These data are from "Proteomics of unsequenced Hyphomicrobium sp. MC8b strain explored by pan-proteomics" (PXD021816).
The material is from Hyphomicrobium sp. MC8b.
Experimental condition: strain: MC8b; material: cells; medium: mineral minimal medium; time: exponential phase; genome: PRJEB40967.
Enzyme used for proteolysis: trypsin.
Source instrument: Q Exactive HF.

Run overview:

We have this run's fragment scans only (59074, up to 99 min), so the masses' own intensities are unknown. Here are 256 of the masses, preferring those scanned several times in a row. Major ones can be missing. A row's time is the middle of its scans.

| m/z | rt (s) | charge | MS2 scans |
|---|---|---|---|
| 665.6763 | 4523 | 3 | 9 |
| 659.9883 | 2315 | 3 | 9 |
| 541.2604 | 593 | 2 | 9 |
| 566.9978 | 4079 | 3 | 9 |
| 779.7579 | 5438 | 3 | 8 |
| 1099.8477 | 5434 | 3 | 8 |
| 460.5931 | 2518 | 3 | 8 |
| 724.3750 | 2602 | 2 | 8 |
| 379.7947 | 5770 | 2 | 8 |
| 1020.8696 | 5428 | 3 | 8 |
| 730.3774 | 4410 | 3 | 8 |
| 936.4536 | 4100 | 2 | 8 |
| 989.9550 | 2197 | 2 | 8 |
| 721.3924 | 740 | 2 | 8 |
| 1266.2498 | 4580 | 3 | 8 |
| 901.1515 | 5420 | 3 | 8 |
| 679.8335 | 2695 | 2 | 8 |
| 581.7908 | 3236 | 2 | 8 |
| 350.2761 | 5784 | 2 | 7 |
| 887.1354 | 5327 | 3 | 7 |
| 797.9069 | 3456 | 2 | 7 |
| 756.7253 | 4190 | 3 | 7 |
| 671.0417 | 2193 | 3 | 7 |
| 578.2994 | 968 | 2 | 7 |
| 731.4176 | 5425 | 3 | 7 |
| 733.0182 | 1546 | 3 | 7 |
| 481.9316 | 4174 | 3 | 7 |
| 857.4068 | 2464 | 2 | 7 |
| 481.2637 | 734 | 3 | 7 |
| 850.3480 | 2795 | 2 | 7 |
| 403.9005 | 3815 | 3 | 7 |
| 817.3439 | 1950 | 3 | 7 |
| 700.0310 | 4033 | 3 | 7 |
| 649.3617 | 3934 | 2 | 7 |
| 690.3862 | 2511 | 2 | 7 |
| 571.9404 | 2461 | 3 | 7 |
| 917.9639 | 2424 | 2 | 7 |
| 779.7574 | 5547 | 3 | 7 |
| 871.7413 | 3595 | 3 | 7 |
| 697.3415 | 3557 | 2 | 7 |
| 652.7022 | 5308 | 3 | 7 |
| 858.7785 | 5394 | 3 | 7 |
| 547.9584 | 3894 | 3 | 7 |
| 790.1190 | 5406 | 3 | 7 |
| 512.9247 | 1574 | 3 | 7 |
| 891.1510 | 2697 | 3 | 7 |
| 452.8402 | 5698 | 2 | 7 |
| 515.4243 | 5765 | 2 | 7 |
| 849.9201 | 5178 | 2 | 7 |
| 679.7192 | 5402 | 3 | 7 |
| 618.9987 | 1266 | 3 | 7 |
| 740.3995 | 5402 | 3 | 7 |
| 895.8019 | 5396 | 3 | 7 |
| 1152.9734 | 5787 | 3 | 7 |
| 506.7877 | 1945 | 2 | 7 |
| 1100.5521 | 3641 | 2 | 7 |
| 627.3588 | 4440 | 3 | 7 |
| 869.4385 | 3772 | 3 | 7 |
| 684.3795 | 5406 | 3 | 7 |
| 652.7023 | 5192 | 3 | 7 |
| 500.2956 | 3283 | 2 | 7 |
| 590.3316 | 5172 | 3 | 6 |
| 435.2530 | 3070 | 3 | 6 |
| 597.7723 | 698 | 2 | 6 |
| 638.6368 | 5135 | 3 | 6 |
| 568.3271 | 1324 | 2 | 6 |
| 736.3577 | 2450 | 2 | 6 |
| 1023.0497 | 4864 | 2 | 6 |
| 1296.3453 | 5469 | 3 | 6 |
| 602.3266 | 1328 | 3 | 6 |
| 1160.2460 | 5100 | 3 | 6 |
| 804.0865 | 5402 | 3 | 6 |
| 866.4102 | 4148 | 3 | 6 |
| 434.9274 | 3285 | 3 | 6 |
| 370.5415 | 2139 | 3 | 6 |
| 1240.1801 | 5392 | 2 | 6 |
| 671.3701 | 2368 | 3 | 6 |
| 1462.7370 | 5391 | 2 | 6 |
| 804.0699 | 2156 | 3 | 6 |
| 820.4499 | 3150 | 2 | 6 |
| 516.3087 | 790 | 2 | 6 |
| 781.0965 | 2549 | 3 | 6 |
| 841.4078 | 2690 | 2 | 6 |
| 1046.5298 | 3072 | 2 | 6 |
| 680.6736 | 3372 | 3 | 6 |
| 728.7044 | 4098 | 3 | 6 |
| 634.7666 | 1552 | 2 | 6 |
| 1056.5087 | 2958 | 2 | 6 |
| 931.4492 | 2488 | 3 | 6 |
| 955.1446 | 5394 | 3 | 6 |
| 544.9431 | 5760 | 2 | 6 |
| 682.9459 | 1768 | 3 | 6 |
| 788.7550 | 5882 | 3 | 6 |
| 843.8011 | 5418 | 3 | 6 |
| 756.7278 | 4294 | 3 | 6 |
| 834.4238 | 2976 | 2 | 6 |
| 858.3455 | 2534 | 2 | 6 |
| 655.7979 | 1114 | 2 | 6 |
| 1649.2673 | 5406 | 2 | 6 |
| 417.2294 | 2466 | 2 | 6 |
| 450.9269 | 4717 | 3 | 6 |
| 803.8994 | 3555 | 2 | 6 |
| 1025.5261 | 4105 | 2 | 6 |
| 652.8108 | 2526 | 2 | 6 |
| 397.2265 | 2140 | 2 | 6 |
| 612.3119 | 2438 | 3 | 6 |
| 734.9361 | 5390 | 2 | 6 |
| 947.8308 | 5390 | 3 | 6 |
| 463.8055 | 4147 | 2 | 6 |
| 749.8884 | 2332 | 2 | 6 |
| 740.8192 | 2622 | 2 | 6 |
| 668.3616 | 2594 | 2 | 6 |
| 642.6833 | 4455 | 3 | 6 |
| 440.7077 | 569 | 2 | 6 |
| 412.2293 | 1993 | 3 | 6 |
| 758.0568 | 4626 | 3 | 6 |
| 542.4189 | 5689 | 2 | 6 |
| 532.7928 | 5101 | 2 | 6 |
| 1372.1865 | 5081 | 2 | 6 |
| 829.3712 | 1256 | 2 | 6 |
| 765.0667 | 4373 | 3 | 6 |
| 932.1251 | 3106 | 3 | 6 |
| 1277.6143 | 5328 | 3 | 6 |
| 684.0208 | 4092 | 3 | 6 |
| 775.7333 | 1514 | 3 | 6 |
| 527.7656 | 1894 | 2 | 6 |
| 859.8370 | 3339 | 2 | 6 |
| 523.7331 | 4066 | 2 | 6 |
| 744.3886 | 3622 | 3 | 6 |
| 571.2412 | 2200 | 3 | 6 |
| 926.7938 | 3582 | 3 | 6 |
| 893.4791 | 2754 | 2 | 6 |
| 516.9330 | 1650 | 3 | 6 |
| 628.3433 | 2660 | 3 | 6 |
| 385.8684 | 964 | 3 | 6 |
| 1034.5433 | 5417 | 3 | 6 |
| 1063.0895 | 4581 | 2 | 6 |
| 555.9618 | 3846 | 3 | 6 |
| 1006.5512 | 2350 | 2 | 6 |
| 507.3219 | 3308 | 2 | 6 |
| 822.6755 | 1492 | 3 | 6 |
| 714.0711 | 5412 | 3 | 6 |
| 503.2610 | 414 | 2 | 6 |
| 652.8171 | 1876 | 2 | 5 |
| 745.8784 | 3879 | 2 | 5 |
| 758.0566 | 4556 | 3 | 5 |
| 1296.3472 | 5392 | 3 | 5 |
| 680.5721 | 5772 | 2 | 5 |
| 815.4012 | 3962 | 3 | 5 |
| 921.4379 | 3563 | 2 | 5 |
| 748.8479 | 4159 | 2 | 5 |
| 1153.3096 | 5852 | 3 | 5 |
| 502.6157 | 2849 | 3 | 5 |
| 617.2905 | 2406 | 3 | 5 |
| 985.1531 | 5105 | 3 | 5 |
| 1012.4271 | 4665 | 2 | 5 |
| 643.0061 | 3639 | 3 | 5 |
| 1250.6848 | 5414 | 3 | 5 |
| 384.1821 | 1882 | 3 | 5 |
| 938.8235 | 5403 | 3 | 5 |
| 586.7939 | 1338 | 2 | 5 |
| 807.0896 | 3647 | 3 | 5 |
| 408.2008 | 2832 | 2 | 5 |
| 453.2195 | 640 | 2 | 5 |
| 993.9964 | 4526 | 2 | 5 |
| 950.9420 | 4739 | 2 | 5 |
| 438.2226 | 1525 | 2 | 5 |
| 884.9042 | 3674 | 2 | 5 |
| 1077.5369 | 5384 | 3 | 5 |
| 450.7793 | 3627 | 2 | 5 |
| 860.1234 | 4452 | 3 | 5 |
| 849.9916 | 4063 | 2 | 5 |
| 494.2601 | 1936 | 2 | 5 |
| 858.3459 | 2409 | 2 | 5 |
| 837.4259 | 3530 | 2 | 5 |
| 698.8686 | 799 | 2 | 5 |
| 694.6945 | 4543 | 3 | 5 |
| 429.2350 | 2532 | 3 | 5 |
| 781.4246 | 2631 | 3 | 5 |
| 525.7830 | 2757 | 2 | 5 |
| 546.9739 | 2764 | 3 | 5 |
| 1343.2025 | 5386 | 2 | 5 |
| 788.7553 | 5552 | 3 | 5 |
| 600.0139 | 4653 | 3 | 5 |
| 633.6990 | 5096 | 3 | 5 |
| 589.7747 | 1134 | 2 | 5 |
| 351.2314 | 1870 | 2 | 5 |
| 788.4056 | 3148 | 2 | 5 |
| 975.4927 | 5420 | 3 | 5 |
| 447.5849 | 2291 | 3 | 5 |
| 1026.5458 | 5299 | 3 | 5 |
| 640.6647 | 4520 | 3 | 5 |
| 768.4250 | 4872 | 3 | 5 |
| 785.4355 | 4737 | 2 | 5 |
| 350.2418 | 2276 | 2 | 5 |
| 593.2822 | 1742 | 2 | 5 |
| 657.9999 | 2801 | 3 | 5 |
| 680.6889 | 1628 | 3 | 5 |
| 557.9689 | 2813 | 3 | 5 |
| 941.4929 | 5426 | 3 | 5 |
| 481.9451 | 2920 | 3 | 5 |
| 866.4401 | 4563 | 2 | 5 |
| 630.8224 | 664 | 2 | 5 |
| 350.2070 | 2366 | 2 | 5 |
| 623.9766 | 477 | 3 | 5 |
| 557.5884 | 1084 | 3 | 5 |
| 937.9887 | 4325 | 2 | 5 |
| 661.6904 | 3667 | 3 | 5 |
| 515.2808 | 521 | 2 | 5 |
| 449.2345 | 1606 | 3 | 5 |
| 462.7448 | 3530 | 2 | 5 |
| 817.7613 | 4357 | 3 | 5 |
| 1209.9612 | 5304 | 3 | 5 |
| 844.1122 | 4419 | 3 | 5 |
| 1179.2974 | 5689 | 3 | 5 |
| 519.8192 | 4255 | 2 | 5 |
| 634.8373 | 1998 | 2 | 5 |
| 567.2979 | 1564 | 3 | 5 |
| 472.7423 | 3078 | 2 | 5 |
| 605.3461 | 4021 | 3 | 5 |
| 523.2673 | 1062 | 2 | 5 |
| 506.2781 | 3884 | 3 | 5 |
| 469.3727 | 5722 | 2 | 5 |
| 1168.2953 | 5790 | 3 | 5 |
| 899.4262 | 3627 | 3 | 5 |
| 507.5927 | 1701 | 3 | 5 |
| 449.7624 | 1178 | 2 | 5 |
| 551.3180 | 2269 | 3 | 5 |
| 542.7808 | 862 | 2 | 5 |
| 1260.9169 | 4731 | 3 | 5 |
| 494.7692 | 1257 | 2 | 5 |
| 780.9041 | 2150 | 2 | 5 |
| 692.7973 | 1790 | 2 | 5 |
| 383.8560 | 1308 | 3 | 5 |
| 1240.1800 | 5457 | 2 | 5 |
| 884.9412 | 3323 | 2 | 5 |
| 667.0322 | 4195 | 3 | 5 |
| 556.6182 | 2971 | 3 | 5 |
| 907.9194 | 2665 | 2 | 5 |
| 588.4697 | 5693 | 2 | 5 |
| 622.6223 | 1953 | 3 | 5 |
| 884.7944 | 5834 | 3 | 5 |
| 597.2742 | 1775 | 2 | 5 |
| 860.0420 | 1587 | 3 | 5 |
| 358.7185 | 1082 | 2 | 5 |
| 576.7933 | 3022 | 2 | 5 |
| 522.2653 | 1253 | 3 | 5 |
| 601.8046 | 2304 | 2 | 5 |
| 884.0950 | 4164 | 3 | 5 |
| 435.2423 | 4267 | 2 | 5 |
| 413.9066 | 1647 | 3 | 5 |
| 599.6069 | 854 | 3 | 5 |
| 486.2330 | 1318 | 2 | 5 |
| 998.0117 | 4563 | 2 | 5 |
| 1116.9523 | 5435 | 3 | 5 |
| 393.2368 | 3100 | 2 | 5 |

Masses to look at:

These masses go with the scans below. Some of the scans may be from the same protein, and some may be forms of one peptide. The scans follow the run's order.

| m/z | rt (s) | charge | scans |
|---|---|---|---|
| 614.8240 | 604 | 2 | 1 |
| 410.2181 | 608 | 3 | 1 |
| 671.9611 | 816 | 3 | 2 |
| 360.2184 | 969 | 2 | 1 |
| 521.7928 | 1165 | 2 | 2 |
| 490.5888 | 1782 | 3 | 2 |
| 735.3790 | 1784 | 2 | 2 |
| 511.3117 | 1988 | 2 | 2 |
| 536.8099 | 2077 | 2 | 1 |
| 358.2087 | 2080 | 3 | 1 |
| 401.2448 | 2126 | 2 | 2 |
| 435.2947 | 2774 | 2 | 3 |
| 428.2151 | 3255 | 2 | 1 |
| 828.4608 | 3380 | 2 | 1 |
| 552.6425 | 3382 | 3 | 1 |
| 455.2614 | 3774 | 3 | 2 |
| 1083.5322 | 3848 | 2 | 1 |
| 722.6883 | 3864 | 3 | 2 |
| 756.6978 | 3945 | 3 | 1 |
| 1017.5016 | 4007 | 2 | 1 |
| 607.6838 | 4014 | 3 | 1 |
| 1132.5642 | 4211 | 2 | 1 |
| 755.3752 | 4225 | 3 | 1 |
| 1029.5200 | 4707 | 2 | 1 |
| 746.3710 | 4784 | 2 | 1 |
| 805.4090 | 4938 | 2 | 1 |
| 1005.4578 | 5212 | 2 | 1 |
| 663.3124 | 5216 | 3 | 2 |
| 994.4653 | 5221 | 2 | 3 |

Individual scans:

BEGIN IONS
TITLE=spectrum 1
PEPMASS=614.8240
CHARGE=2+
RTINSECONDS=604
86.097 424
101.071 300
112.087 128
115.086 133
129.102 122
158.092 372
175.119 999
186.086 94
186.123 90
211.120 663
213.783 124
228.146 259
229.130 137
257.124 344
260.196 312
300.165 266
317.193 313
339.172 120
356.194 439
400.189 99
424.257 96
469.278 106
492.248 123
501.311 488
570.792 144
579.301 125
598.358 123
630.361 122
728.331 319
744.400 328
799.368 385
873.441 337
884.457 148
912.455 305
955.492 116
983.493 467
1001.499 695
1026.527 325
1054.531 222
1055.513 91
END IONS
Assignment: ARQENEALAAR - confident, 99%
Protein: a variant or close relative of Pyrroline-5-carboxylate reductase (HYPDE_36118, N0BFK6, Hyphomicrobium denitrificans)
Peak labels: 175.119 (y1), 317.193 (y3), 501.311 (y5), 630.361 (y6), 744.400 (y7), 873.441 (y8), 1001.499 (y9), 579.301 (y10^2), 228.146 (b2), 728.331 (b6), 799.368 (b7), 400.189 (b7^2), 912.455 (b8), 983.493 (b9), 492.248 (b9^2), 1054.531 (b10), 158.092 (y1-NH3), 229.130 (y2-NH3), 300.165 (y3-NH3), 570.792 (y10-NH3^2), 211.120 (b2-NH3), 884.457 (a8), 955.492 (a9), 1026.527 (a10), 86.097 (immonium L/I), 101.071 (immonium Q), 112.087 (immonium R-NH3)

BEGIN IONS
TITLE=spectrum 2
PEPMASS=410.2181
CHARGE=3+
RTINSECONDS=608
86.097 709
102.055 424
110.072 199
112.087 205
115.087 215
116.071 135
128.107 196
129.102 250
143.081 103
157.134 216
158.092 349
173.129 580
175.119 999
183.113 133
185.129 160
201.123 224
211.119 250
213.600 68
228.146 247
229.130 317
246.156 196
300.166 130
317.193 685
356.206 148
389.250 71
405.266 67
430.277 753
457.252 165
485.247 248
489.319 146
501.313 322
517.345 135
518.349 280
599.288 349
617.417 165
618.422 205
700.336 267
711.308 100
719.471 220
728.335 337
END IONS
The same neutral mass as scan 1, at another charge and at about the same time. Shared peaks include scan 1's b2, b6, y1, y3 and y5.
Assignment: ARQENEALAAR - confident, 99%
Protein: a variant or close relative of Pyrroline-5-carboxylate reductase (HYPDE_36118, N0BFK6, Hyphomicrobium denitrificans)
Peak labels: 175.119 (y1), 246.156 (y2), 317.193 (y3), 430.277 (y4), 501.313 (y5), 228.146 (b2), 356.206 (b3), 485.247 (b4), 599.288 (b5), 728.335 (b6), 158.092 (y1-NH3), 229.130 (y2-NH3), 300.166 (y3-NH3), 211.119 (b2-NH3), 711.308 (b6-NH3), 457.252 (a4), 700.336 (a6), 115.087 (AA-CO internal), 143.081 (AA internal), 157.134 (AL-CO internal), 185.129 (AL internal), 86.097 (immonium L/I), 102.055 (immonium E), 112.087 (immonium R-NH3)

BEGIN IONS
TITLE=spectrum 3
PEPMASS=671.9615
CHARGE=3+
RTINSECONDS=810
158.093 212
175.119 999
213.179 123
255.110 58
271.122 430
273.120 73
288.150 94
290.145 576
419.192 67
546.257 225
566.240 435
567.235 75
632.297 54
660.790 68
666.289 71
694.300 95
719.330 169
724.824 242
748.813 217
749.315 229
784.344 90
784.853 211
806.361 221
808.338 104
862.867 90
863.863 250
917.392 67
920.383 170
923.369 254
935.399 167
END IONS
Assignment: MRYDQNDRESSNVEDR - confident, 99%
Protein: Metalloprotease (HYPDE_30113, N0B618, Hyphomicrobium denitrificans)
Peak labels: 175.119 (y1), 290.145 (y2), 419.192 (y3), 632.297 (y5), 719.330 (y6), 806.361 (y7), 935.399 (y8), 546.257 (y9^2), 660.790 (y11^2), 724.824 (y12^2), 863.863 (y14^2), 288.150 (b2), 566.240 (b4), 694.300 (b5), 808.338 (b6), 923.369 (b7), 748.813 (b12^2), 862.867 (b14^2), 920.383 (b15^2), 158.093 (y1-NH3), 273.120 (y2-NH3), 917.392 (y8-H2O), 271.122 (b2-NH3), 666.289 (precursor-NH3^3), 749.315 (b12^2 isotope)

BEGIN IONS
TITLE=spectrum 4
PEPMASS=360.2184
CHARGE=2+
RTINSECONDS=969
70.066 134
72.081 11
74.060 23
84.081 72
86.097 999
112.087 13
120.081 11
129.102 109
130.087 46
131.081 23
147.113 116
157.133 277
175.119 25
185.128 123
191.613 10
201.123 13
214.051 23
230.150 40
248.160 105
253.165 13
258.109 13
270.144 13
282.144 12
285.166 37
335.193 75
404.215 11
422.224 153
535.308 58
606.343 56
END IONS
Assignment: LAISSTK - confident, 99%
Protein: Nodulation protein E (SAMN04488557_4115, A0A1I7NWP3, Hyphomicrobium facile)
Peak labels: 147.113 (y1), 248.160 (y2), 335.193 (y3), 422.224 (y4), 535.308 (y5), 606.343 (y6), 185.128 (b2), 129.102 (y1-H2O), 130.087 (y1-NH3), 230.150 (y2-H2O), 404.215 (y4-H2O), 157.133 (a2), 201.123 (IS internal), 74.060 (immonium T), 84.081 (immonium K-NH3), 86.097 (immonium L/I)

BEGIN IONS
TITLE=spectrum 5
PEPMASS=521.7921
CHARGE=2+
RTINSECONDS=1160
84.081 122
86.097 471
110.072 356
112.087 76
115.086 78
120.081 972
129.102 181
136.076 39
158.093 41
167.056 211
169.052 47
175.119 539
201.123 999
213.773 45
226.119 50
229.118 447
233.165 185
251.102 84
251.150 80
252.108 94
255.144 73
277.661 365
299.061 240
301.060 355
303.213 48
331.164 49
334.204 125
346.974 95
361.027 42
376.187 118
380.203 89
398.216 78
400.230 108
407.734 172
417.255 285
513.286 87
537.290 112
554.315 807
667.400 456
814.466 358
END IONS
Assignment: DLFIHNKR - confident, 99%
Protein: Nodulation protein E (SAMN04488557_4115, A0A1I7NWP3, Hyphomicrobium facile)
Peak labels: 175.119 (y1), 303.213 (y2), 417.255 (y3), 554.315 (y4), 277.661 (y4^2), 667.400 (y5), 334.204 (y5^2), 814.466 (y6), 407.734 (y6^2), 229.118 (b2), 376.187 (b3), 158.093 (y1-NH3), 400.230 (y3-NH3), 537.290 (y4-NH3), 201.123 (a2), 513.286 (precursor-NH3^2), 251.150 (IH internal), 252.108 (HN internal), 380.203 (HNK internal), 398.216 (FIH internal), 84.081 (immonium K-NH3), 86.097 (immonium L/I), 110.072 (immonium H), 112.087 (immonium R-NH3), 120.081 (immonium F)

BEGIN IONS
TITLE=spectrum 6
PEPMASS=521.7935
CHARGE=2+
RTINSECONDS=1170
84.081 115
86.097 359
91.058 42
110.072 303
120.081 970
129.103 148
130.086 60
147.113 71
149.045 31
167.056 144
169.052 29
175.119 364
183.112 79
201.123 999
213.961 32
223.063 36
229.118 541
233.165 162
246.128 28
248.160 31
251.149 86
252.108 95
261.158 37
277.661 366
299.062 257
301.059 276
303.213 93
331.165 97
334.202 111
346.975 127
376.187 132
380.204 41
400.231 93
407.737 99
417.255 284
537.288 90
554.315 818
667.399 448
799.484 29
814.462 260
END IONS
Same precursor as scan 5 and at about the same time. Shared peaks include that scan's y2, y3, y4, y4^2, y5, y5^2, y6 and y6^2.
Assignment: DLFIHNKR - confident, 99%
Protein: Nodulation protein E (SAMN04488557_4115, A0A1I7NWP3, Hyphomicrobium facile)
Peak labels: 175.119 (y1), 303.213 (y2), 417.255 (y3), 554.315 (y4), 277.661 (y4^2), 667.399 (y5), 334.202 (y5^2), 814.462 (y6), 407.737 (y6^2), 229.118 (b2), 376.187 (b3), 400.231 (y3-NH3), 537.288 (y4-NH3), 201.123 (a2), 233.165 (LF-CO internal), 251.149 (IH internal), 252.108 (HN internal), 261.158 (LF internal), 380.204 (HNK internal), 84.081 (immonium K-NH3), 86.097 (immonium L/I), 110.072 (immonium H), 120.081 (immonium F)

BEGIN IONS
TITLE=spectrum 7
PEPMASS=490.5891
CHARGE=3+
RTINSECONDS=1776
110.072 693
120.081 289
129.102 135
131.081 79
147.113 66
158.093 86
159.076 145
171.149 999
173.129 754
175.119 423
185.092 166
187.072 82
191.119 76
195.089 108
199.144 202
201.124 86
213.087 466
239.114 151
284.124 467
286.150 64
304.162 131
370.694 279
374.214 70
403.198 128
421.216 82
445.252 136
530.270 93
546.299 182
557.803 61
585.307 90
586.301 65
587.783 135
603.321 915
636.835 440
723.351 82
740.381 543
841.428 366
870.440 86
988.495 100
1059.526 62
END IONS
Assignment: VVPDAFTHGTAAQR - confident, 99%
Protein: Metalloprotease (HYPDE_30113, N0B618, Hyphomicrobium denitrificans)
Peak labels: 175.119 (y1), 374.214 (y3), 445.252 (y4), 546.299 (y5), 603.321 (y6), 740.381 (y7), 370.694 (y7^2), 841.428 (y8), 421.216 (y8^2), 988.495 (y9), 1059.526 (y10), 530.270 (y10^2), 587.783 (y11^2), 199.144 (b2), 158.093 (y1-NH3), 286.150 (y2-NH3), 585.307 (y6-H2O), 723.351 (y7-NH3), 171.149 (a2), 131.081 (GT-CO internal), 159.076 (GT internal), 185.092 (PD-CO internal), 187.072 (DA internal), 195.089 (HG internal), 213.087 (PD internal), 239.114 (TH internal), 284.124 (PDA internal), 110.072 (immonium H), 120.081 (immonium F)

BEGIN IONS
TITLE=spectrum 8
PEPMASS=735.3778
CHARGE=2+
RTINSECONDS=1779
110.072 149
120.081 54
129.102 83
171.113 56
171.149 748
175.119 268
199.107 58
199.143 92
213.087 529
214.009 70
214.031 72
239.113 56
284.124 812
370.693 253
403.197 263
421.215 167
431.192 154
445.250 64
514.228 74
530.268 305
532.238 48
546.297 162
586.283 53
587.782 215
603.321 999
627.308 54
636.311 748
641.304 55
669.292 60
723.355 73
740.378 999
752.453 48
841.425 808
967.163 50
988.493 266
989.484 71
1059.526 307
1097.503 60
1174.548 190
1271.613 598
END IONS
Same neutral mass as scan 7, in a different charge state and at about the same time. Shared peaks include that scan's y7, y7^2, y8, y8^2, y9, y10, y10^2 and y11^2.
Assignment: VVPDAFTHGTAAQR - confident, 99%
Protein: Metalloprotease (HYPDE_30113, N0B618, Hyphomicrobium denitrificans)
Peak labels: 175.119 (y1), 445.250 (y4), 546.297 (y5), 603.321 (y6), 740.378 (y7), 370.693 (y7^2), 841.425 (y8), 421.215 (y8^2), 988.493 (y9), 1059.526 (y10), 530.268 (y10^2), 1174.548 (y11), 587.782 (y11^2), 1271.613 (y12), 636.311 (y12^2), 199.143 (b2), 723.355 (y7-NH3), 627.308 (y12-H2O^2), 171.149 (a2), 213.087 (PD internal), 239.113 (TH internal), 284.124 (PDA internal), 431.192 (PDAF internal), 532.238 (PDAFT internal), 669.292 (PDAFTH internal), 110.072 (immonium H), 120.081 (immonium F)

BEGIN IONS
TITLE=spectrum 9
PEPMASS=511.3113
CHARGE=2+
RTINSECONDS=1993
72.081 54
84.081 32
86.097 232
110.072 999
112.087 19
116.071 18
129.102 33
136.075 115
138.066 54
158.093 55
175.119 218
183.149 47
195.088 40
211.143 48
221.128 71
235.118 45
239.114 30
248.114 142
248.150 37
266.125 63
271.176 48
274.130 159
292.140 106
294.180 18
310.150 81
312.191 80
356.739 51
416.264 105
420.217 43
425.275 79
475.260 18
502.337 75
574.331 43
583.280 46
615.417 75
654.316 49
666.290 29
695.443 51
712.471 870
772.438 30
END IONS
Assignment: ATHPLTLLR - confident, 99%
Protein: Nodulation protein E (SAMN04488557_4115, A0A1I7NWP3, Hyphomicrobium facile)
Peak labels: 175.119 (y1), 502.337 (y4), 615.417 (y5), 712.471 (y6), 356.739 (y6^2), 425.275 (y7^2), 310.150 (b3), 158.093 (y1-NH3), 271.176 (y2-NH3), 695.443 (y6-NH3), 416.264 (y7-H2O^2), 292.140 (b3-H2O), 183.149 (PL-CO internal), 211.143 (PL internal), 235.118 (HP internal), 239.114 (TH internal), 294.180 (PLT-H2O internal), 312.191 (PLT internal), 86.097 (immonium L/I), 110.072 (immonium H), 112.087 (immonium R-NH3)

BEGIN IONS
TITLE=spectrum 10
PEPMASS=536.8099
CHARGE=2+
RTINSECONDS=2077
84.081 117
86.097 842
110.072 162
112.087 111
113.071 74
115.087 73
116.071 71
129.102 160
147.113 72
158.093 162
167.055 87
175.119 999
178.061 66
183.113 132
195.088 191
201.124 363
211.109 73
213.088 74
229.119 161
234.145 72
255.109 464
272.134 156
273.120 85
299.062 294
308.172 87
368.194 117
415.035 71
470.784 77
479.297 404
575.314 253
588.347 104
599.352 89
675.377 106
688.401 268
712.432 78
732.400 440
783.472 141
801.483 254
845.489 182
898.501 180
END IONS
Assignment: DRIITLADR - confident, 99%
Protein: Nodulation protein E (SAMN04488557_4115, A0A1I7NWP3, Hyphomicrobium facile)
Peak labels: 175.119 (y1), 575.314 (y5), 688.401 (y6), 801.483 (y7), 479.297 (y8^2), 272.134 (b2), 599.352 (b5), 712.432 (b6), 783.472 (b7), 898.501 (b8), 158.093 (y1-NH3), 273.120 (y2-NH3), 470.784 (y8-NH3^2), 255.109 (b2-NH3), 368.194 (b3-NH3), 86.097 (immonium L/I), 112.087 (immonium R-NH3)
Likely also present: EVIGSGGSVIR (2+, m/z 537.30): 229.119 (b2), 588.347 (y6), 675.377 (y7), 732.400 (y8), 845.489 (y9)

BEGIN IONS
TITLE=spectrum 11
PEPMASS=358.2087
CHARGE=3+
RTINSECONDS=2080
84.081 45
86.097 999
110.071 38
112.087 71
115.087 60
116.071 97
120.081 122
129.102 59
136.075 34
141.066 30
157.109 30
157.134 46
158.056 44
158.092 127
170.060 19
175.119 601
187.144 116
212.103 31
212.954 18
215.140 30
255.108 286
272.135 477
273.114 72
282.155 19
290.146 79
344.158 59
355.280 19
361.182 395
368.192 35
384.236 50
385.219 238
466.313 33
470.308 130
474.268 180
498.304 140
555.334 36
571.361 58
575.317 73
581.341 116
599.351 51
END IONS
Same neutral mass as scan 10, in a different charge state and at about the same time. The peaks in common include that scan's b2, b5, y1 and y5.
Assignment: DRIITLADR - confident, 99%
Protein: Nodulation protein E (SAMN04488557_4115, A0A1I7NWP3, Hyphomicrobium facile)
Peak labels: 175.119 (y1), 290.146 (y2), 361.182 (y3), 474.268 (y4), 575.317 (y5), 272.135 (b2), 385.219 (b3), 498.304 (b4), 599.351 (b5), 157.109 (y1-H2O), 158.092 (y1-NH3), 344.158 (y3-NH3), 255.108 (b2-NH3), 368.192 (b3-NH3), 581.341 (b5-H2O), 470.308 (a4), 571.361 (a5), 187.144 (IT-CO internal), 215.140 (IT internal), 86.097 (immonium L/I), 112.087 (immonium R-NH3)

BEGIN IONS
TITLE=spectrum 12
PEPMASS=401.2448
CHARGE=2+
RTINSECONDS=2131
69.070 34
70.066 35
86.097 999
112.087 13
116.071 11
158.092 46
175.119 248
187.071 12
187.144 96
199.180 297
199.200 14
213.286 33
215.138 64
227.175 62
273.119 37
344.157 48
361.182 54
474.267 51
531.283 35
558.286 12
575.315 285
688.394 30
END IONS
Against scan 11, this peptide measures about 271.13 Da lighter. The peaks in common include that scan's y1, y3, y4 and y5. Moved by the same mass: that scan's b4 to 227.175 (b2 here).
Assignment: IITLADR - confident, 99%
Protein: Nodulation protein E (SAMN04488557_4115, A0A1I7NWP3, Hyphomicrobium facile)
Peak labels: 175.119 (y1), 361.182 (y3), 474.267 (y4), 575.315 (y5), 688.394 (y6), 227.175 (b2), 158.092 (y1-NH3), 273.119 (y2-NH3), 344.157 (y3-NH3), 558.286 (y5-NH3), 199.180 (a2), 187.071 (AD internal), 187.144 (IT-CO internal), 215.138 (IT internal), 86.097 (immonium L/I), 112.087 (immonium R-NH3)

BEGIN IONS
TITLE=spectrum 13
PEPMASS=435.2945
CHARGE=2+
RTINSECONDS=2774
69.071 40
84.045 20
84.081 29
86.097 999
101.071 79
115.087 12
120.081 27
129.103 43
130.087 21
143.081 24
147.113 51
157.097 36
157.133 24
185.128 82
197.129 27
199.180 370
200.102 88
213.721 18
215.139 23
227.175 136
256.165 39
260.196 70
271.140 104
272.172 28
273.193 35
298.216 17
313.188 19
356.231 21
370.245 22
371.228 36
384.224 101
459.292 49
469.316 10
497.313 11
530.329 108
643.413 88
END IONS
Assignment: ILIAAQIK - confident, 99%
Protein: Nodulation protein E (SAMN04488557_4115, A0A1I7NWP3, Hyphomicrobium facile)
Peak labels: 147.113 (y1), 260.196 (y2), 459.292 (y4), 530.329 (y5), 643.413 (y6), 227.175 (b2), 129.103 (y1-H2O), 130.087 (y1-NH3), 370.245 (y3-H2O), 371.228 (y3-NH3), 199.180 (a2), 115.087 (AA-CO internal), 143.081 (AA internal), 157.133 (IA-CO internal), 185.128 (IA internal), 200.102 (AQ internal), 256.165 (IAA internal), 271.140 (AAQ internal), 313.188 (AQI internal), 384.224 (IAAQ internal), 84.045 (immonium Q-NH3), 84.081 (immonium K-NH3), 86.097 (immonium L/I), 101.071 (immonium Q)

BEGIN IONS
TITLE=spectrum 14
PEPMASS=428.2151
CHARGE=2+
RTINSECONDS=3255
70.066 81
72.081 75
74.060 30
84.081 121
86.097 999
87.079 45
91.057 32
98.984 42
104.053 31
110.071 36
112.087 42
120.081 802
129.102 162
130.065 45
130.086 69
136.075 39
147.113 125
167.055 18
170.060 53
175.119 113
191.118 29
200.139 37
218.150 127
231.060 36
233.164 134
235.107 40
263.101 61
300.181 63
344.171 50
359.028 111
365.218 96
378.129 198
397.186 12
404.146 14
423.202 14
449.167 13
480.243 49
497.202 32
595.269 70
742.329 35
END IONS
Assignment: LFDDFAK - confident, 99%
Protein: Pyrroline-5-carboxylate reductase (HYPDE_36118, N0BFK6, Hyphomicrobium denitrificans)
Peak labels: 147.113 (y1), 218.150 (y2), 365.218 (y3), 480.243 (y4), 595.269 (y5), 742.329 (y6), 129.102 (y1-H2O), 130.086 (y1-NH3), 200.139 (y2-H2O), 233.164 (a2), 231.060 (DD internal), 235.107 (FD-CO internal), 263.101 (FD internal), 378.129 (FDD internal), 449.167 (DDFA internal), 84.081 (immonium K-NH3), 86.097 (immonium L/I), 120.081 (immonium F)

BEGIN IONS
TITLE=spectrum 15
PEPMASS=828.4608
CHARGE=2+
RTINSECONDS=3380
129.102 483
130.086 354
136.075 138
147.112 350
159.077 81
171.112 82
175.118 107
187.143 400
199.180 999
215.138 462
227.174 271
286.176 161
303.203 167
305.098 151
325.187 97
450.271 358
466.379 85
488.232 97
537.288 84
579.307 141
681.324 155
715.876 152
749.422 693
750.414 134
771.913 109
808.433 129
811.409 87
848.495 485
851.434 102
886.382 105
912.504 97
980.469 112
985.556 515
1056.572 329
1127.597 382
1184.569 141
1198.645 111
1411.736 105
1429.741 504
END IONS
Assignment: IIGSSAAAHVGIEFGVK - confident, 99%
Protein: Nodulation protein E (SAMN04488557_4115, A0A1I7NWP3, Hyphomicrobium facile)
Peak labels: 147.112 (y1), 303.203 (y3), 450.271 (y4), 579.307 (y5), 749.422 (y7), 848.495 (y8), 985.556 (y9), 1056.572 (y10), 1198.645 (y12), 1429.741 (y15), 771.913 (y16^2), 227.174 (b2), 808.433 (b9), 129.102 (y1-H2O), 130.086 (y1-NH3), 286.176 (y3-NH3), 1411.736 (y15-H2O), 199.180 (a2), 159.077 (SA internal), 171.112 (IG internal)

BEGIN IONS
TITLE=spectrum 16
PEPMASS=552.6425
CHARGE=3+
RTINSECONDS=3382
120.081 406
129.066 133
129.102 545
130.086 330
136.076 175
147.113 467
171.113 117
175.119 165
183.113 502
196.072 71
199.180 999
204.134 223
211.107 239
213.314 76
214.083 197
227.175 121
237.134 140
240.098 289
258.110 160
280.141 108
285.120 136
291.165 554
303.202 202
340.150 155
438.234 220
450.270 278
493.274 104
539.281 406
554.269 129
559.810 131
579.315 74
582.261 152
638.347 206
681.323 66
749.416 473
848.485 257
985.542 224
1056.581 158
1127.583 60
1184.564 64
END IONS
The same neutral mass as scan 15, at another charge and at about the same time. The peaks in common include scan 15's y1, y3, y4, y5, y7, y8, y9 and y10.
Assignment: IIGSSAAAHVGIEFGVK - confident, 99%
Protein: Nodulation protein E (SAMN04488557_4115, A0A1I7NWP3, Hyphomicrobium facile)
Peak labels: 147.113 (y1), 303.202 (y3), 450.270 (y4), 579.315 (y5), 749.416 (y7), 848.485 (y8), 985.542 (y9), 493.274 (y9^2), 1056.581 (y10), 227.175 (b2), 129.102 (y1-H2O), 130.086 (y1-NH3), 199.180 (a2), 171.113 (IG internal), 237.134 (HV internal), 280.141 (AAH internal), 120.081 (immonium F)

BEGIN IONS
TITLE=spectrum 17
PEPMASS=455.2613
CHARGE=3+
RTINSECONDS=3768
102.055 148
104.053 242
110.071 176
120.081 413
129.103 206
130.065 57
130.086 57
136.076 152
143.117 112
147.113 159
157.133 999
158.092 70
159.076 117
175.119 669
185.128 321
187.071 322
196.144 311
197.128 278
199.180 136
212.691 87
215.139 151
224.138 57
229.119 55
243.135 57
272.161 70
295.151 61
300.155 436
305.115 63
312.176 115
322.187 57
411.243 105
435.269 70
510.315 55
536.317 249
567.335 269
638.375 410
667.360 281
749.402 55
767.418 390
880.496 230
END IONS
Assignment: ALDALLEAGVVHR - confident, 99%
Protein: Fur family transcriptional regulator, zinc uptake regulator (SAMN04488557_2774, A0A1I7NQ80, Hyphomicrobium facile)
Peak labels: 175.119 (y1), 312.176 (y2), 411.243 (y3), 510.315 (y4), 567.335 (y5), 638.375 (y6), 767.418 (y7), 880.496 (y8), 185.128 (b2), 300.155 (b3), 158.092 (y1-NH3), 295.151 (y2-NH3), 749.402 (y7-H2O), 157.133 (a2), 272.161 (a3), 159.076 (DA-CO internal), 187.071 (DA internal), 215.139 (LE-CO internal), 229.119 (LD internal), 243.135 (LE internal), 102.055 (immonium E), 110.071 (immonium H)

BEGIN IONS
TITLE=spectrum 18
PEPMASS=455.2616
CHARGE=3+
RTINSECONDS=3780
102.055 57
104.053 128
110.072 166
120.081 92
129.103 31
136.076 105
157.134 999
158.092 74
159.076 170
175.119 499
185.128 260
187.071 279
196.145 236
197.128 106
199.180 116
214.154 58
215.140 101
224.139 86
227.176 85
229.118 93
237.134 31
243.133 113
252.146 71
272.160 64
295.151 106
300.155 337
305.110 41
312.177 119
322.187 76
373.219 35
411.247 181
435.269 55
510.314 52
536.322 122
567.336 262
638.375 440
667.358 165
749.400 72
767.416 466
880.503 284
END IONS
The same precursor as scan 17 and at about the same time. The peaks in common include that scan's y1, y2, y3, y4, y5, y6, y7 and y8.
Assignment: ALDALLEAGVVHR - confident, 99%
Protein: Fur family transcriptional regulator, zinc uptake regulator (SAMN04488557_2774, A0A1I7NQ80, Hyphomicrobium facile)
Peak labels: 175.119 (y1), 312.177 (y2), 411.247 (y3), 510.314 (y4), 567.336 (y5), 638.375 (y6), 767.416 (y7), 880.503 (y8), 185.128 (b2), 300.155 (b3), 158.092 (y1-NH3), 295.151 (y2-NH3), 749.400 (y7-H2O), 157.134 (a2), 272.160 (a3), 159.076 (DA-CO internal), 187.071 (DA internal), 199.180 (LL-CO internal), 215.140 (LE-CO internal), 227.176 (LL internal), 229.118 (LD internal), 237.134 (VH internal), 243.133 (LE internal), 102.055 (immonium E), 110.072 (immonium H)

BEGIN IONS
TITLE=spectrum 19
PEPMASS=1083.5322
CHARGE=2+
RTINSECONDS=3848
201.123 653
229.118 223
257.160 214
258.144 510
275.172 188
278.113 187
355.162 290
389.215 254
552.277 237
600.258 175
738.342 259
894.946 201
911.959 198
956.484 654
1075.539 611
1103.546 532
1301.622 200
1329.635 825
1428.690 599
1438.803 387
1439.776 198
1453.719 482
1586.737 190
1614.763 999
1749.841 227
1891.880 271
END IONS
Assignment: DIDQQLSRFPEVGEYNQK - confident, 99%
Peak labels: 275.172 (y2), 389.215 (y3), 552.277 (y4), 738.342 (y6), 1453.719 (y12), 911.959 (y15^2), 229.118 (b2), 600.258 (b5), 956.484 (b8), 1103.546 (b9), 1329.635 (b11), 1428.690 (b12), 1614.763 (b14), 1891.880 (b16), 257.160 (y2-H2O), 258.144 (y2-NH3), 201.123 (a2), 278.113 (YN internal)

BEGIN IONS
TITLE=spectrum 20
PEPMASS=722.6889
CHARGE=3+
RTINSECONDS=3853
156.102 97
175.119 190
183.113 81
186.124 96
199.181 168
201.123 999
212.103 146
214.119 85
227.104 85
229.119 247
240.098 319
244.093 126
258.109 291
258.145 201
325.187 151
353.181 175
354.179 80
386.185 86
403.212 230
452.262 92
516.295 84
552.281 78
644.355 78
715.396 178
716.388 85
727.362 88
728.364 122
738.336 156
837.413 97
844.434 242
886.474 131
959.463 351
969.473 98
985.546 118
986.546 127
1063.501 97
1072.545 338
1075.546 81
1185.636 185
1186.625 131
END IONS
Same neutral mass as scan 19, at another charge and at about the same time. Shared peaks include that scan's b2, y4 and y6.
Assignment: DIDQQLSRFPEVGEYNQK - probable, 90%
Peak labels: 552.281 (y4), 738.336 (y6), 837.413 (y7), 1063.501 (y9), 727.362 (y12^2), 969.473 (y16^2), 229.119 (b2), 258.145 (y2-NH3), 201.123 (a2)
Likely also present: EQIIDEAQLPMR (2+, m/z 721.87): 175.119 (y1), 258.109 (b2), 403.212 (y3), 516.295 (y4), 644.355 (y5), 715.396 (y6), 844.434 (y7), 959.463 (y8), 1072.545 (y9), 1185.636 (y10)

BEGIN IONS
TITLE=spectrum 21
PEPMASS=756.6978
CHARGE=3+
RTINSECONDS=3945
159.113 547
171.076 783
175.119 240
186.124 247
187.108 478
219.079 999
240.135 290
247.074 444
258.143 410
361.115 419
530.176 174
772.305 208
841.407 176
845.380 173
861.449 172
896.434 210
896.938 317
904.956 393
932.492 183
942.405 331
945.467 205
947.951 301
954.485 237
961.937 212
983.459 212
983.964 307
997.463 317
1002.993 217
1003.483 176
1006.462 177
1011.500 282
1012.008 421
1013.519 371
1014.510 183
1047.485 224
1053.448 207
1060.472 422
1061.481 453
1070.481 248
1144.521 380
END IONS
Assignment: DMNVVTREDFEAVREMAQK - confident, 99%
Protein: Pyrroline-5-carboxylate reductase (HYPDE_36118, N0BFK6, Hyphomicrobium denitrificans)
Peak labels: 861.449 (y7), 932.492 (y8), 904.956 (y15^2), 954.485 (y16^2), 1011.500 (y17^2), 247.074 (b2), 361.115 (b3), 1060.472 (b9), 896.434 (b15^2), 961.937 (b16^2), 997.463 (b17^2), 1061.481 (b18^2), 258.143 (y2-NH3), 945.467 (y16-H2O^2), 1002.993 (y17-NH3^2), 219.079 (a2), 896.938 (b15^2 isotope), 1012.008 (y17^2 isotope)

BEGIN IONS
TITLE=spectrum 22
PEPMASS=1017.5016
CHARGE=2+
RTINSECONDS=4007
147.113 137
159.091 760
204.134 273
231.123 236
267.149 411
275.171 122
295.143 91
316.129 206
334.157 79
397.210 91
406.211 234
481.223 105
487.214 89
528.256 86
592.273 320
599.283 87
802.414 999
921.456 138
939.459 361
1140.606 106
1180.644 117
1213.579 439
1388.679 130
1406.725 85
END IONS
Assignment: FFWEQDLKHPLGEMAGK selected as M+1 - confident, 99%
Peak labels: 147.113 (y1), 204.134 (y2), 275.171 (y3), 406.211 (y4), 592.273 (y6), 802.414 (y8), 939.459 (y9), 1180.644 (y11), 295.143 (b2), 481.223 (b3), 921.456 (y9-H2O), 1213.579 (b9-H2O), 267.149 (a2), 316.129 (WE internal), 334.157 (FW internal), 397.210 (PLGE internal), 599.283 (PLGEMA internal), 159.091 (immonium W)

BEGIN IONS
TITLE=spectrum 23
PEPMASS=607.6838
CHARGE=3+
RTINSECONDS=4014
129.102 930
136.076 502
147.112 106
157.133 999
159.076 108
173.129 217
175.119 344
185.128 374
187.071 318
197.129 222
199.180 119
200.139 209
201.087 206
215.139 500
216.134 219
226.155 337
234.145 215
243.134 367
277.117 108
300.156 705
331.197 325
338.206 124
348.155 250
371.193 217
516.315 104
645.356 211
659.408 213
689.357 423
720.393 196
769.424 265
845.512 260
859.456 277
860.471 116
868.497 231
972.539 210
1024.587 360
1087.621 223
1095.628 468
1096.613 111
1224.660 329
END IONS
Compared with scan 18, this peptide measures about 457.27 Da heavier. Recurring here: scan 18's b2 and b3. Moved by the same mass: that scan's y3 to 868.497 (y7 here), y5 to 1024.587 (y9 here), y6 to 1095.628 (y10 here), y7 to 1224.660 (y11 here).
Assignment: ALDALLEAGVVHRLESK - probable, 90%
Protein: Fur family transcriptional regulator, zinc uptake regulator (SAMN04488557_2774, A0A1I7NQ80, Hyphomicrobium facile)
Peak labels: 147.112 (y1), 234.145 (y2), 769.424 (y6), 868.497 (y7), 1024.587 (y9), 1095.628 (y10), 1224.660 (y11), 185.128 (b2), 300.156 (b3), 371.193 (b4), 129.102 (y1-H2O), 216.134 (y2-H2O), 157.133 (a2)

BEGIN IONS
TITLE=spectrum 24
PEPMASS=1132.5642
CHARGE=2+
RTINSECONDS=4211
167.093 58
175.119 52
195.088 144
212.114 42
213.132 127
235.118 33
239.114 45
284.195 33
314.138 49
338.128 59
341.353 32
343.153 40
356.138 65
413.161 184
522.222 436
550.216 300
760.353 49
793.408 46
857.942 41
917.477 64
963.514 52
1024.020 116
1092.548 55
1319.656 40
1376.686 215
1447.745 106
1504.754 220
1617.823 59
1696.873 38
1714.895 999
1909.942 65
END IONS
Assignment: SMHGHPLGAGGGIEAVATIMAMR - confident, 99%
Protein: Nodulation protein E (SAMN04488557_4115, A0A1I7NWP3, Hyphomicrobium facile)
Peak labels: 175.119 (y1), 793.408 (y7), 963.514 (y9), 1092.548 (y10), 1319.656 (y13), 1376.686 (y14), 1447.745 (y15), 1504.754 (y16), 1617.823 (y17), 1714.895 (y18), 857.942 (y18^2), 356.138 (b3), 413.161 (b4), 550.216 (b5), 760.353 (b7), 1696.873 (y18-H2O), 917.477 (y19-H2O^2), 338.128 (b3-H2O), 522.222 (a5), 167.093 (HG-CO internal), 195.088 (HG internal), 235.118 (HP internal)

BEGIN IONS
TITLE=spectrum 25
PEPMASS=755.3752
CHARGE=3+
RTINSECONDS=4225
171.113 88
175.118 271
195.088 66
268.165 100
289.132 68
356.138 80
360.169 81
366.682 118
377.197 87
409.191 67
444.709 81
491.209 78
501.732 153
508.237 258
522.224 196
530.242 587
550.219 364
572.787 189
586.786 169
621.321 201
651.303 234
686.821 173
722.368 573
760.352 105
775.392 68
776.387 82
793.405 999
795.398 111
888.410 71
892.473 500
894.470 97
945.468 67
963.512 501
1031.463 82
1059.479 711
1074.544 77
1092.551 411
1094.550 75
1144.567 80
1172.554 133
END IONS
Same neutral mass as scan 24, at another charge and at about the same time. The peaks in common include scan 24's b3, b5, b7, y1, y7, y9 and y10.
Assignment: SMHGHPLGAGGGIEAVATIMAMR - confident, 99%
Protein: Nodulation protein E (SAMN04488557_4115, A0A1I7NWP3, Hyphomicrobium facile)
Peak labels: 175.118 (y1), 377.197 (y3), 508.237 (y4), 621.321 (y5), 722.368 (y6), 793.405 (y7), 892.473 (y8), 963.512 (y9), 1092.551 (y10), 356.138 (b3), 550.219 (b5), 760.352 (b7), 409.191 (b8^2), 888.410 (b9), 444.709 (b9^2), 501.732 (b11^2), 1059.479 (b12), 530.242 (b12^2), 1172.554 (b13), 586.786 (b13^2), 651.303 (b14^2), 686.821 (b15^2), 289.132 (y2-NH3), 360.169 (y3-NH3), 491.209 (y4-NH3), 775.392 (y7-H2O), 1074.544 (y10-H2O), 522.224 (a5), 1144.567 (a13), 171.113 (LG internal), 195.088 (HG internal), 268.165 (PLG internal)

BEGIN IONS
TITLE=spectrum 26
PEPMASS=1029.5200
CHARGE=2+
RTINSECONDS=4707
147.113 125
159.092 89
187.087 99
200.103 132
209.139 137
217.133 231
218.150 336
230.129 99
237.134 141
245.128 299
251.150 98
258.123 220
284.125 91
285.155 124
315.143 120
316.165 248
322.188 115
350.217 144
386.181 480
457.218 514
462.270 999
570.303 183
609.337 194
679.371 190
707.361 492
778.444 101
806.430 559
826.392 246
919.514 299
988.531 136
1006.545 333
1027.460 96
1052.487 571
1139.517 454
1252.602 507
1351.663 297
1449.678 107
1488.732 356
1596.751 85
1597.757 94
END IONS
Assignment: AWQALHVLSPEGC(cam)FPFAK - confident, 99%
Protein: Nodulation protein E (SAMN04488557_4115, A0A1I7NWP3, Hyphomicrobium facile)
Peak labels: 147.113 (y1), 218.150 (y2), 462.270 (y4), 609.337 (y5), 826.392 (y7), 1052.487 (y9), 1139.517 (y10), 1252.602 (y11), 1351.663 (y12), 1488.732 (y13), 258.123 (b2), 386.181 (b3), 457.218 (b4), 570.303 (b5), 707.361 (b6), 806.430 (b7), 919.514 (b8), 1006.545 (b9), 1596.751 (b14), 988.531 (b9-H2O), 230.129 (a2), 200.103 (QA internal), 209.139 (HV-CO internal), 217.133 (FP-CO internal), 237.134 (HV internal), 245.128 (FP internal), 251.150 (LH internal), 284.125 (PEG internal), 315.143 (WQ internal), 316.165 (PFA internal), 322.188 (ALH internal), 350.217 (LHV internal), 159.092 (immonium W), 1597.757 (b14 isotope)

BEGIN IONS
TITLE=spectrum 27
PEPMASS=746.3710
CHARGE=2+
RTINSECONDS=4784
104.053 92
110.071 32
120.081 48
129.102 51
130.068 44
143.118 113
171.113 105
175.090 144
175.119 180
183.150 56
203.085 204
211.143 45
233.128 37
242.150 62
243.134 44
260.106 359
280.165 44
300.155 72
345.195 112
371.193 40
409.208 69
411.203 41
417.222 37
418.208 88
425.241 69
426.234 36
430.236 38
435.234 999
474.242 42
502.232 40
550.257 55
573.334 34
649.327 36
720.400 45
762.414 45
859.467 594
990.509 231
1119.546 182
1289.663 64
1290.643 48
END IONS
Assignment: unknown

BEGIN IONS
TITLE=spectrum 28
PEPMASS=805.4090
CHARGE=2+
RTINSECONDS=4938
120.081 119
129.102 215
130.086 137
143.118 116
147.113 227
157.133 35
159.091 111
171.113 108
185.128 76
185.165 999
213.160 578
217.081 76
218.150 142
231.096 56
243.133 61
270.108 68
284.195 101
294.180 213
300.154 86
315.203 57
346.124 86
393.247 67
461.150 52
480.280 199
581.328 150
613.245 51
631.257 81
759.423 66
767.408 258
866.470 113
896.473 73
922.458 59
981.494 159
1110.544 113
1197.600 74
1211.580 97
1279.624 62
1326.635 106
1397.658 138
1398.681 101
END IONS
Assignment: VLADTEDVWTSVFK - confident, 99%
Protein: Metalloprotease (HYPDE_30113, N0B618, Hyphomicrobium denitrificans)
Peak labels: 147.113 (y1), 294.180 (y2), 393.247 (y3), 480.280 (y4), 581.328 (y5), 767.408 (y6), 866.470 (y7), 981.494 (y8), 1110.544 (y9), 1211.580 (y10), 1326.635 (y11), 1397.658 (y12), 213.160 (b2), 284.195 (b3), 129.102 (y1-H2O), 130.086 (y1-NH3), 185.165 (a2), 157.133 (LA-CO internal), 185.128 (LA internal), 217.081 (DT internal), 231.096 (TE internal), 300.154 (LAD internal), 346.124 (DTE internal), 461.150 (DTED internal), 120.081 (immonium F), 159.091 (immonium W)

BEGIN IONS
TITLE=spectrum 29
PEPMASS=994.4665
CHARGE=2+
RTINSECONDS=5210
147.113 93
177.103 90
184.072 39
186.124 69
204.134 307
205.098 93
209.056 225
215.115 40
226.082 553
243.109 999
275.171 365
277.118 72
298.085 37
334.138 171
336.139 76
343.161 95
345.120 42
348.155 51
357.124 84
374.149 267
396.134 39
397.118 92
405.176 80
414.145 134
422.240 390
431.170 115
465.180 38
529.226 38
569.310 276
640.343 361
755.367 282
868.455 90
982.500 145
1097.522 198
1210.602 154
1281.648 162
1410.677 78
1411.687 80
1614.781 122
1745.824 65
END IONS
Assignment: NQMGFEALDNIDAFFAGK - confident, 99%
Protein: Lactate dehydrogenase (SAMN04488557_2639, A0A1I7NLZ1, Hyphomicrobium facile)
Peak labels: 147.113 (y1), 204.134 (y2), 275.171 (y3), 422.240 (y4), 569.310 (y5), 640.343 (y6), 755.367 (y7), 868.455 (y8), 982.500 (y9), 1097.522 (y10), 1210.602 (y11), 1281.648 (y12), 1410.677 (y13), 1614.781 (y15), 1745.824 (y16), 243.109 (b2), 374.149 (b3), 431.170 (b4), 186.124 (y2-H2O), 226.082 (b2-NH3), 357.124 (b3-NH3), 414.145 (b4-NH3), 215.115 (a2), 177.103 (GF-CO internal), 205.098 (GF internal), 277.118 (FE internal), 334.138 (GFE internal), 336.139 (MGF internal), 343.161 (LDN internal), 348.155 (FEA internal), 405.176 (GFEA internal), 465.180 (MGFE internal), 1411.687 (y13 isotope)

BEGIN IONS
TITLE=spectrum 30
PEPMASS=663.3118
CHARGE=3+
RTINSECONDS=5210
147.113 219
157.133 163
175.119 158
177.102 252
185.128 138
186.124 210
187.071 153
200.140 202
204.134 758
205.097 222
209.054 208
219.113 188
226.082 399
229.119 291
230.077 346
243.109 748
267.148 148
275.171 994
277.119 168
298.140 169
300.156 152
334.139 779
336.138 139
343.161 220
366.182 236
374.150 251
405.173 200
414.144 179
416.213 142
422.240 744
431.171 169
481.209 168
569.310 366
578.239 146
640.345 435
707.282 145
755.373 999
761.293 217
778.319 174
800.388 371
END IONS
The same neutral mass as scan 29, at another charge and at about the same time. Shared peaks include that scan's b4, y1, y2, y3, y4, y5, y6 and y7.
Assignment: NQMGFEALDNIDAFFAGK - confident, 99%
Protein: Lactate dehydrogenase (SAMN04488557_2639, A0A1I7NLZ1, Hyphomicrobium facile)
Peak labels: 147.113 (y1), 204.134 (y2), 275.171 (y3), 422.240 (y4), 569.310 (y5), 640.345 (y6), 755.373 (y7), 243.109 (b2), 374.150 (b3), 431.171 (b4), 578.239 (b5), 707.282 (b6), 778.319 (b7), 186.124 (y2-H2O), 226.082 (b2-NH3), 414.144 (b4-NH3), 761.293 (b7-NH3), 157.133 (AL-CO internal), 177.102 (GF-CO internal), 185.128 (AL internal), 187.071 (DA internal), 205.097 (GF internal), 219.113 (AF internal), 229.119 (LD internal), 230.077 (DN internal), 277.119 (FE internal), 300.156 (ALD internal), 334.139 (GFE internal), 336.138 (MGF internal), 343.161 (LDN internal), 366.182 (AFF internal), 481.209 (DAFF internal)

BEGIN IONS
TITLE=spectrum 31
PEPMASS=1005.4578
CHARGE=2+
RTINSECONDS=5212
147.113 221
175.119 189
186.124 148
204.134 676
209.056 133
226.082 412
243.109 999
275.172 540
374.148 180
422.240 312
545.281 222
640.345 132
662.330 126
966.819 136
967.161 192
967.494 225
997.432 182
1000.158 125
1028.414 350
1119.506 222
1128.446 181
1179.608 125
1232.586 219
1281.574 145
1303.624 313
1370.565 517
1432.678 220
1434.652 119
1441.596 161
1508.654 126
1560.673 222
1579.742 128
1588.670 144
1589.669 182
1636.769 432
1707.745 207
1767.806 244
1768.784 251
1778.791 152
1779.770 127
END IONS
Against scan 29, this peptide measures about 21.98 Da heavier. The peaks in common include scan 29's b2, b3, y1, y2, y3, y4 and y6. Shifted by that mass: that scan's y10 to 1119.506, y11 to 1232.586, y12 to 1303.624, y13 to 1432.678, y15 to 1636.769.
Assignment: NQMGFEALDNIDAFFAGK with a sodium ion in place of a proton (+21.982 Da) (unlocalised) - probable, 90%
Protein: Lactate dehydrogenase (SAMN04488557_2639, A0A1I7NLZ1, Hyphomicrobium facile)
Peak labels: 147.113 (y1), 204.134 (y2), 275.172 (y3), 422.240 (y4), 640.345 (y6), 1119.506 (y10), 1232.586 (y11), 1303.624 (y12), 1432.678 (y13), 1579.742 (y14), 1636.769 (y15), 1767.806 (y16), 243.109 (b2), 374.148 (b3), 1028.414 (b9), 1370.565 (b12), 1441.596 (b13), 1588.670 (b14), 186.124 (y2-H2O), 226.082 (b2-NH3), 1560.673 (a14), 1589.669 (b14 isotope)

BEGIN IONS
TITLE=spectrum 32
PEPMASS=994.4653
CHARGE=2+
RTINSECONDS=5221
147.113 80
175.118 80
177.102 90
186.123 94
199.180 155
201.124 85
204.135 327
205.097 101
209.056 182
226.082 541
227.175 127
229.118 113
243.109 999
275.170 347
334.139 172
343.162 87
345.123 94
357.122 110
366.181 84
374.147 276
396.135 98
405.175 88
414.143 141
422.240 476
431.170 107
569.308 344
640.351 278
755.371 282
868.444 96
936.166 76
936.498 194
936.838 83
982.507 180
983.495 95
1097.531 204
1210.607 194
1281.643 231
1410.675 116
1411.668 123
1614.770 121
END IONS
Same precursor as scan 29 and at about the same time. Shared peaks include that scan's y7, y8, y9, y10, y11, y12, y13 and y15.
Assignment: NQMGFEALDNIDAFFAGK - confident, 99%
Protein: Lactate dehydrogenase (SAMN04488557_2639, A0A1I7NLZ1, Hyphomicrobium facile)
Peak labels: 147.113 (y1), 204.135 (y2), 275.170 (y3), 422.240 (y4), 569.308 (y5), 640.351 (y6), 755.371 (y7), 868.444 (y8), 982.507 (y9), 1097.531 (y10), 1210.607 (y11), 1281.643 (y12), 1410.675 (y13), 1614.770 (y15), 243.109 (b2), 374.147 (b3), 431.170 (b4), 186.123 (y2-H2O), 226.082 (b2-NH3), 357.122 (b3-NH3), 414.143 (b4-NH3), 177.102 (GF-CO internal), 201.124 (LD-CO internal), 205.097 (GF internal), 229.118 (LD internal), 334.139 (GFE internal), 343.162 (LDN internal), 366.181 (AFF internal), 405.175 (GFEA internal), 1411.668 (y13 isotope)

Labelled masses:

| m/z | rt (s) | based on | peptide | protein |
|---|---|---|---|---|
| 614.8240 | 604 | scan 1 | ARQENEALAAR | a variant or close relative of Pyrroline-5-carboxylate reductase (N0BFK6) |
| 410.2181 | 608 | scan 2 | ARQENEALAAR | a variant or close relative of Pyrroline-5-carboxylate reductase (N0BFK6) |
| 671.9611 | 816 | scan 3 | MRYDQNDRESSNVEDR | Metalloprotease (N0B618) |
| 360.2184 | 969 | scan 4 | LAISSTK | Nodulation protein E (A0A1I7NWP3) |
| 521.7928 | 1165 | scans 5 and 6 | DLFIHNKR | Nodulation protein E (A0A1I7NWP3) |
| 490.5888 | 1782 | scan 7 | VVPDAFTHGTAAQR | Metalloprotease (N0B618) |
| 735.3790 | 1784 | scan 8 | VVPDAFTHGTAAQR | Metalloprotease (N0B618) |
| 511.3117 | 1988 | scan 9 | ATHPLTLLR | Nodulation protein E (A0A1I7NWP3) |
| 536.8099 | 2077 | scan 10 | DRIITLADR | Nodulation protein E (A0A1I7NWP3) |
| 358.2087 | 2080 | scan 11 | DRIITLADR | Nodulation protein E (A0A1I7NWP3) |
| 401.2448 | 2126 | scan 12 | IITLADR | Nodulation protein E (A0A1I7NWP3) |
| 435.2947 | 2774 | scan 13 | ILIAAQIK | Nodulation protein E (A0A1I7NWP3) |
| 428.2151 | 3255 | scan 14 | LFDDFAK | Pyrroline-5-carboxylate reductase (N0BFK6) |
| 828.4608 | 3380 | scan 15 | IIGSSAAAHVGIEFGVK | Nodulation protein E (A0A1I7NWP3) |
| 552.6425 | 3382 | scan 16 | IIGSSAAAHVGIEFGVK | Nodulation protein E (A0A1I7NWP3) |
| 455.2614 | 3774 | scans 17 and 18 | ALDALLEAGVVHR | Fur family transcriptional regulator, zinc uptake regulator (A0A1I7NQ80) |
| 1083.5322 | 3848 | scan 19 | DIDQQLSRFPEVGEYNQK | - |
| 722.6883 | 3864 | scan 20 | DIDQQLSRFPEVGEYNQK | - |
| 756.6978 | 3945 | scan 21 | DMNVVTREDFEAVREMAQK | Pyrroline-5-carboxylate reductase (N0BFK6) |
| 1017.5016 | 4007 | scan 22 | FFWEQDLKHPLGEMAGK selected as M+1 | - |
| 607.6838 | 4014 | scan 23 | ALDALLEAGVVHRLESK | Fur family transcriptional regulator, zinc uptake regulator (A0A1I7NQ80) |
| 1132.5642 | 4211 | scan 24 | SMHGHPLGAGGGIEAVATIMAMR | Nodulation protein E (A0A1I7NWP3) |
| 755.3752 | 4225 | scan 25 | SMHGHPLGAGGGIEAVATIMAMR | Nodulation protein E (A0A1I7NWP3) |
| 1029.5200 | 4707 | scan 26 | AWQALHVLSPEGC(cam)FPFAK | Nodulation protein E (A0A1I7NWP3) |
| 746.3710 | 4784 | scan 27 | unknown | - |
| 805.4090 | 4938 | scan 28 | VLADTEDVWTSVFK | Metalloprotease (N0B618) |
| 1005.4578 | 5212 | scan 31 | NQMGFEALDNIDAFFAGK plus a sodium ion in place of a proton (+21.982 Da), site not determined | Lactate dehydrogenase (A0A1I7NLZ1) |
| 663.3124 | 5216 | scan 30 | NQMGFEALDNIDAFFAGK | Lactate dehydrogenase (A0A1I7NLZ1) |
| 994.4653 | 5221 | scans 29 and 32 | NQMGFEALDNIDAFFAGK | Lactate dehydrogenase (A0A1I7NLZ1) |

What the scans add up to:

- Scans 1, 2, 14 and 21: 3 peptides of Pyrroline-5-carboxylate reductase (HYPDE_36118, N0BFK6, Hyphomicrobium denitrificans) or of its close relatives.
- Scans 3, 7, 8 and 28: 3 peptides of Metalloprotease (HYPDE_30113, N0B618, Hyphomicrobium denitrificans). These scans cover residues 1-16, 115-128 and 282-295 of its 319 residues.
- Scans 4, 5, 6, 9, 10, 11, 12, 13, 15, 16, 24, 25 and 26: 9 peptides of Nodulation protein E (SAMN04488557_4115, A0A1I7NWP3, Hyphomicrobium facile). These scans cover residues 52-59, 73-81, 129-162, 210-227 and 330-359 of its 413 residues.
- Scans 17, 18 and 23: 2 peptides of Fur family transcriptional regulator, zinc uptake regulator (SAMN04488557_2774, A0A1I7NQ80, Hyphomicrobium facile). These scans cover residues 75-91 of its 163 residues.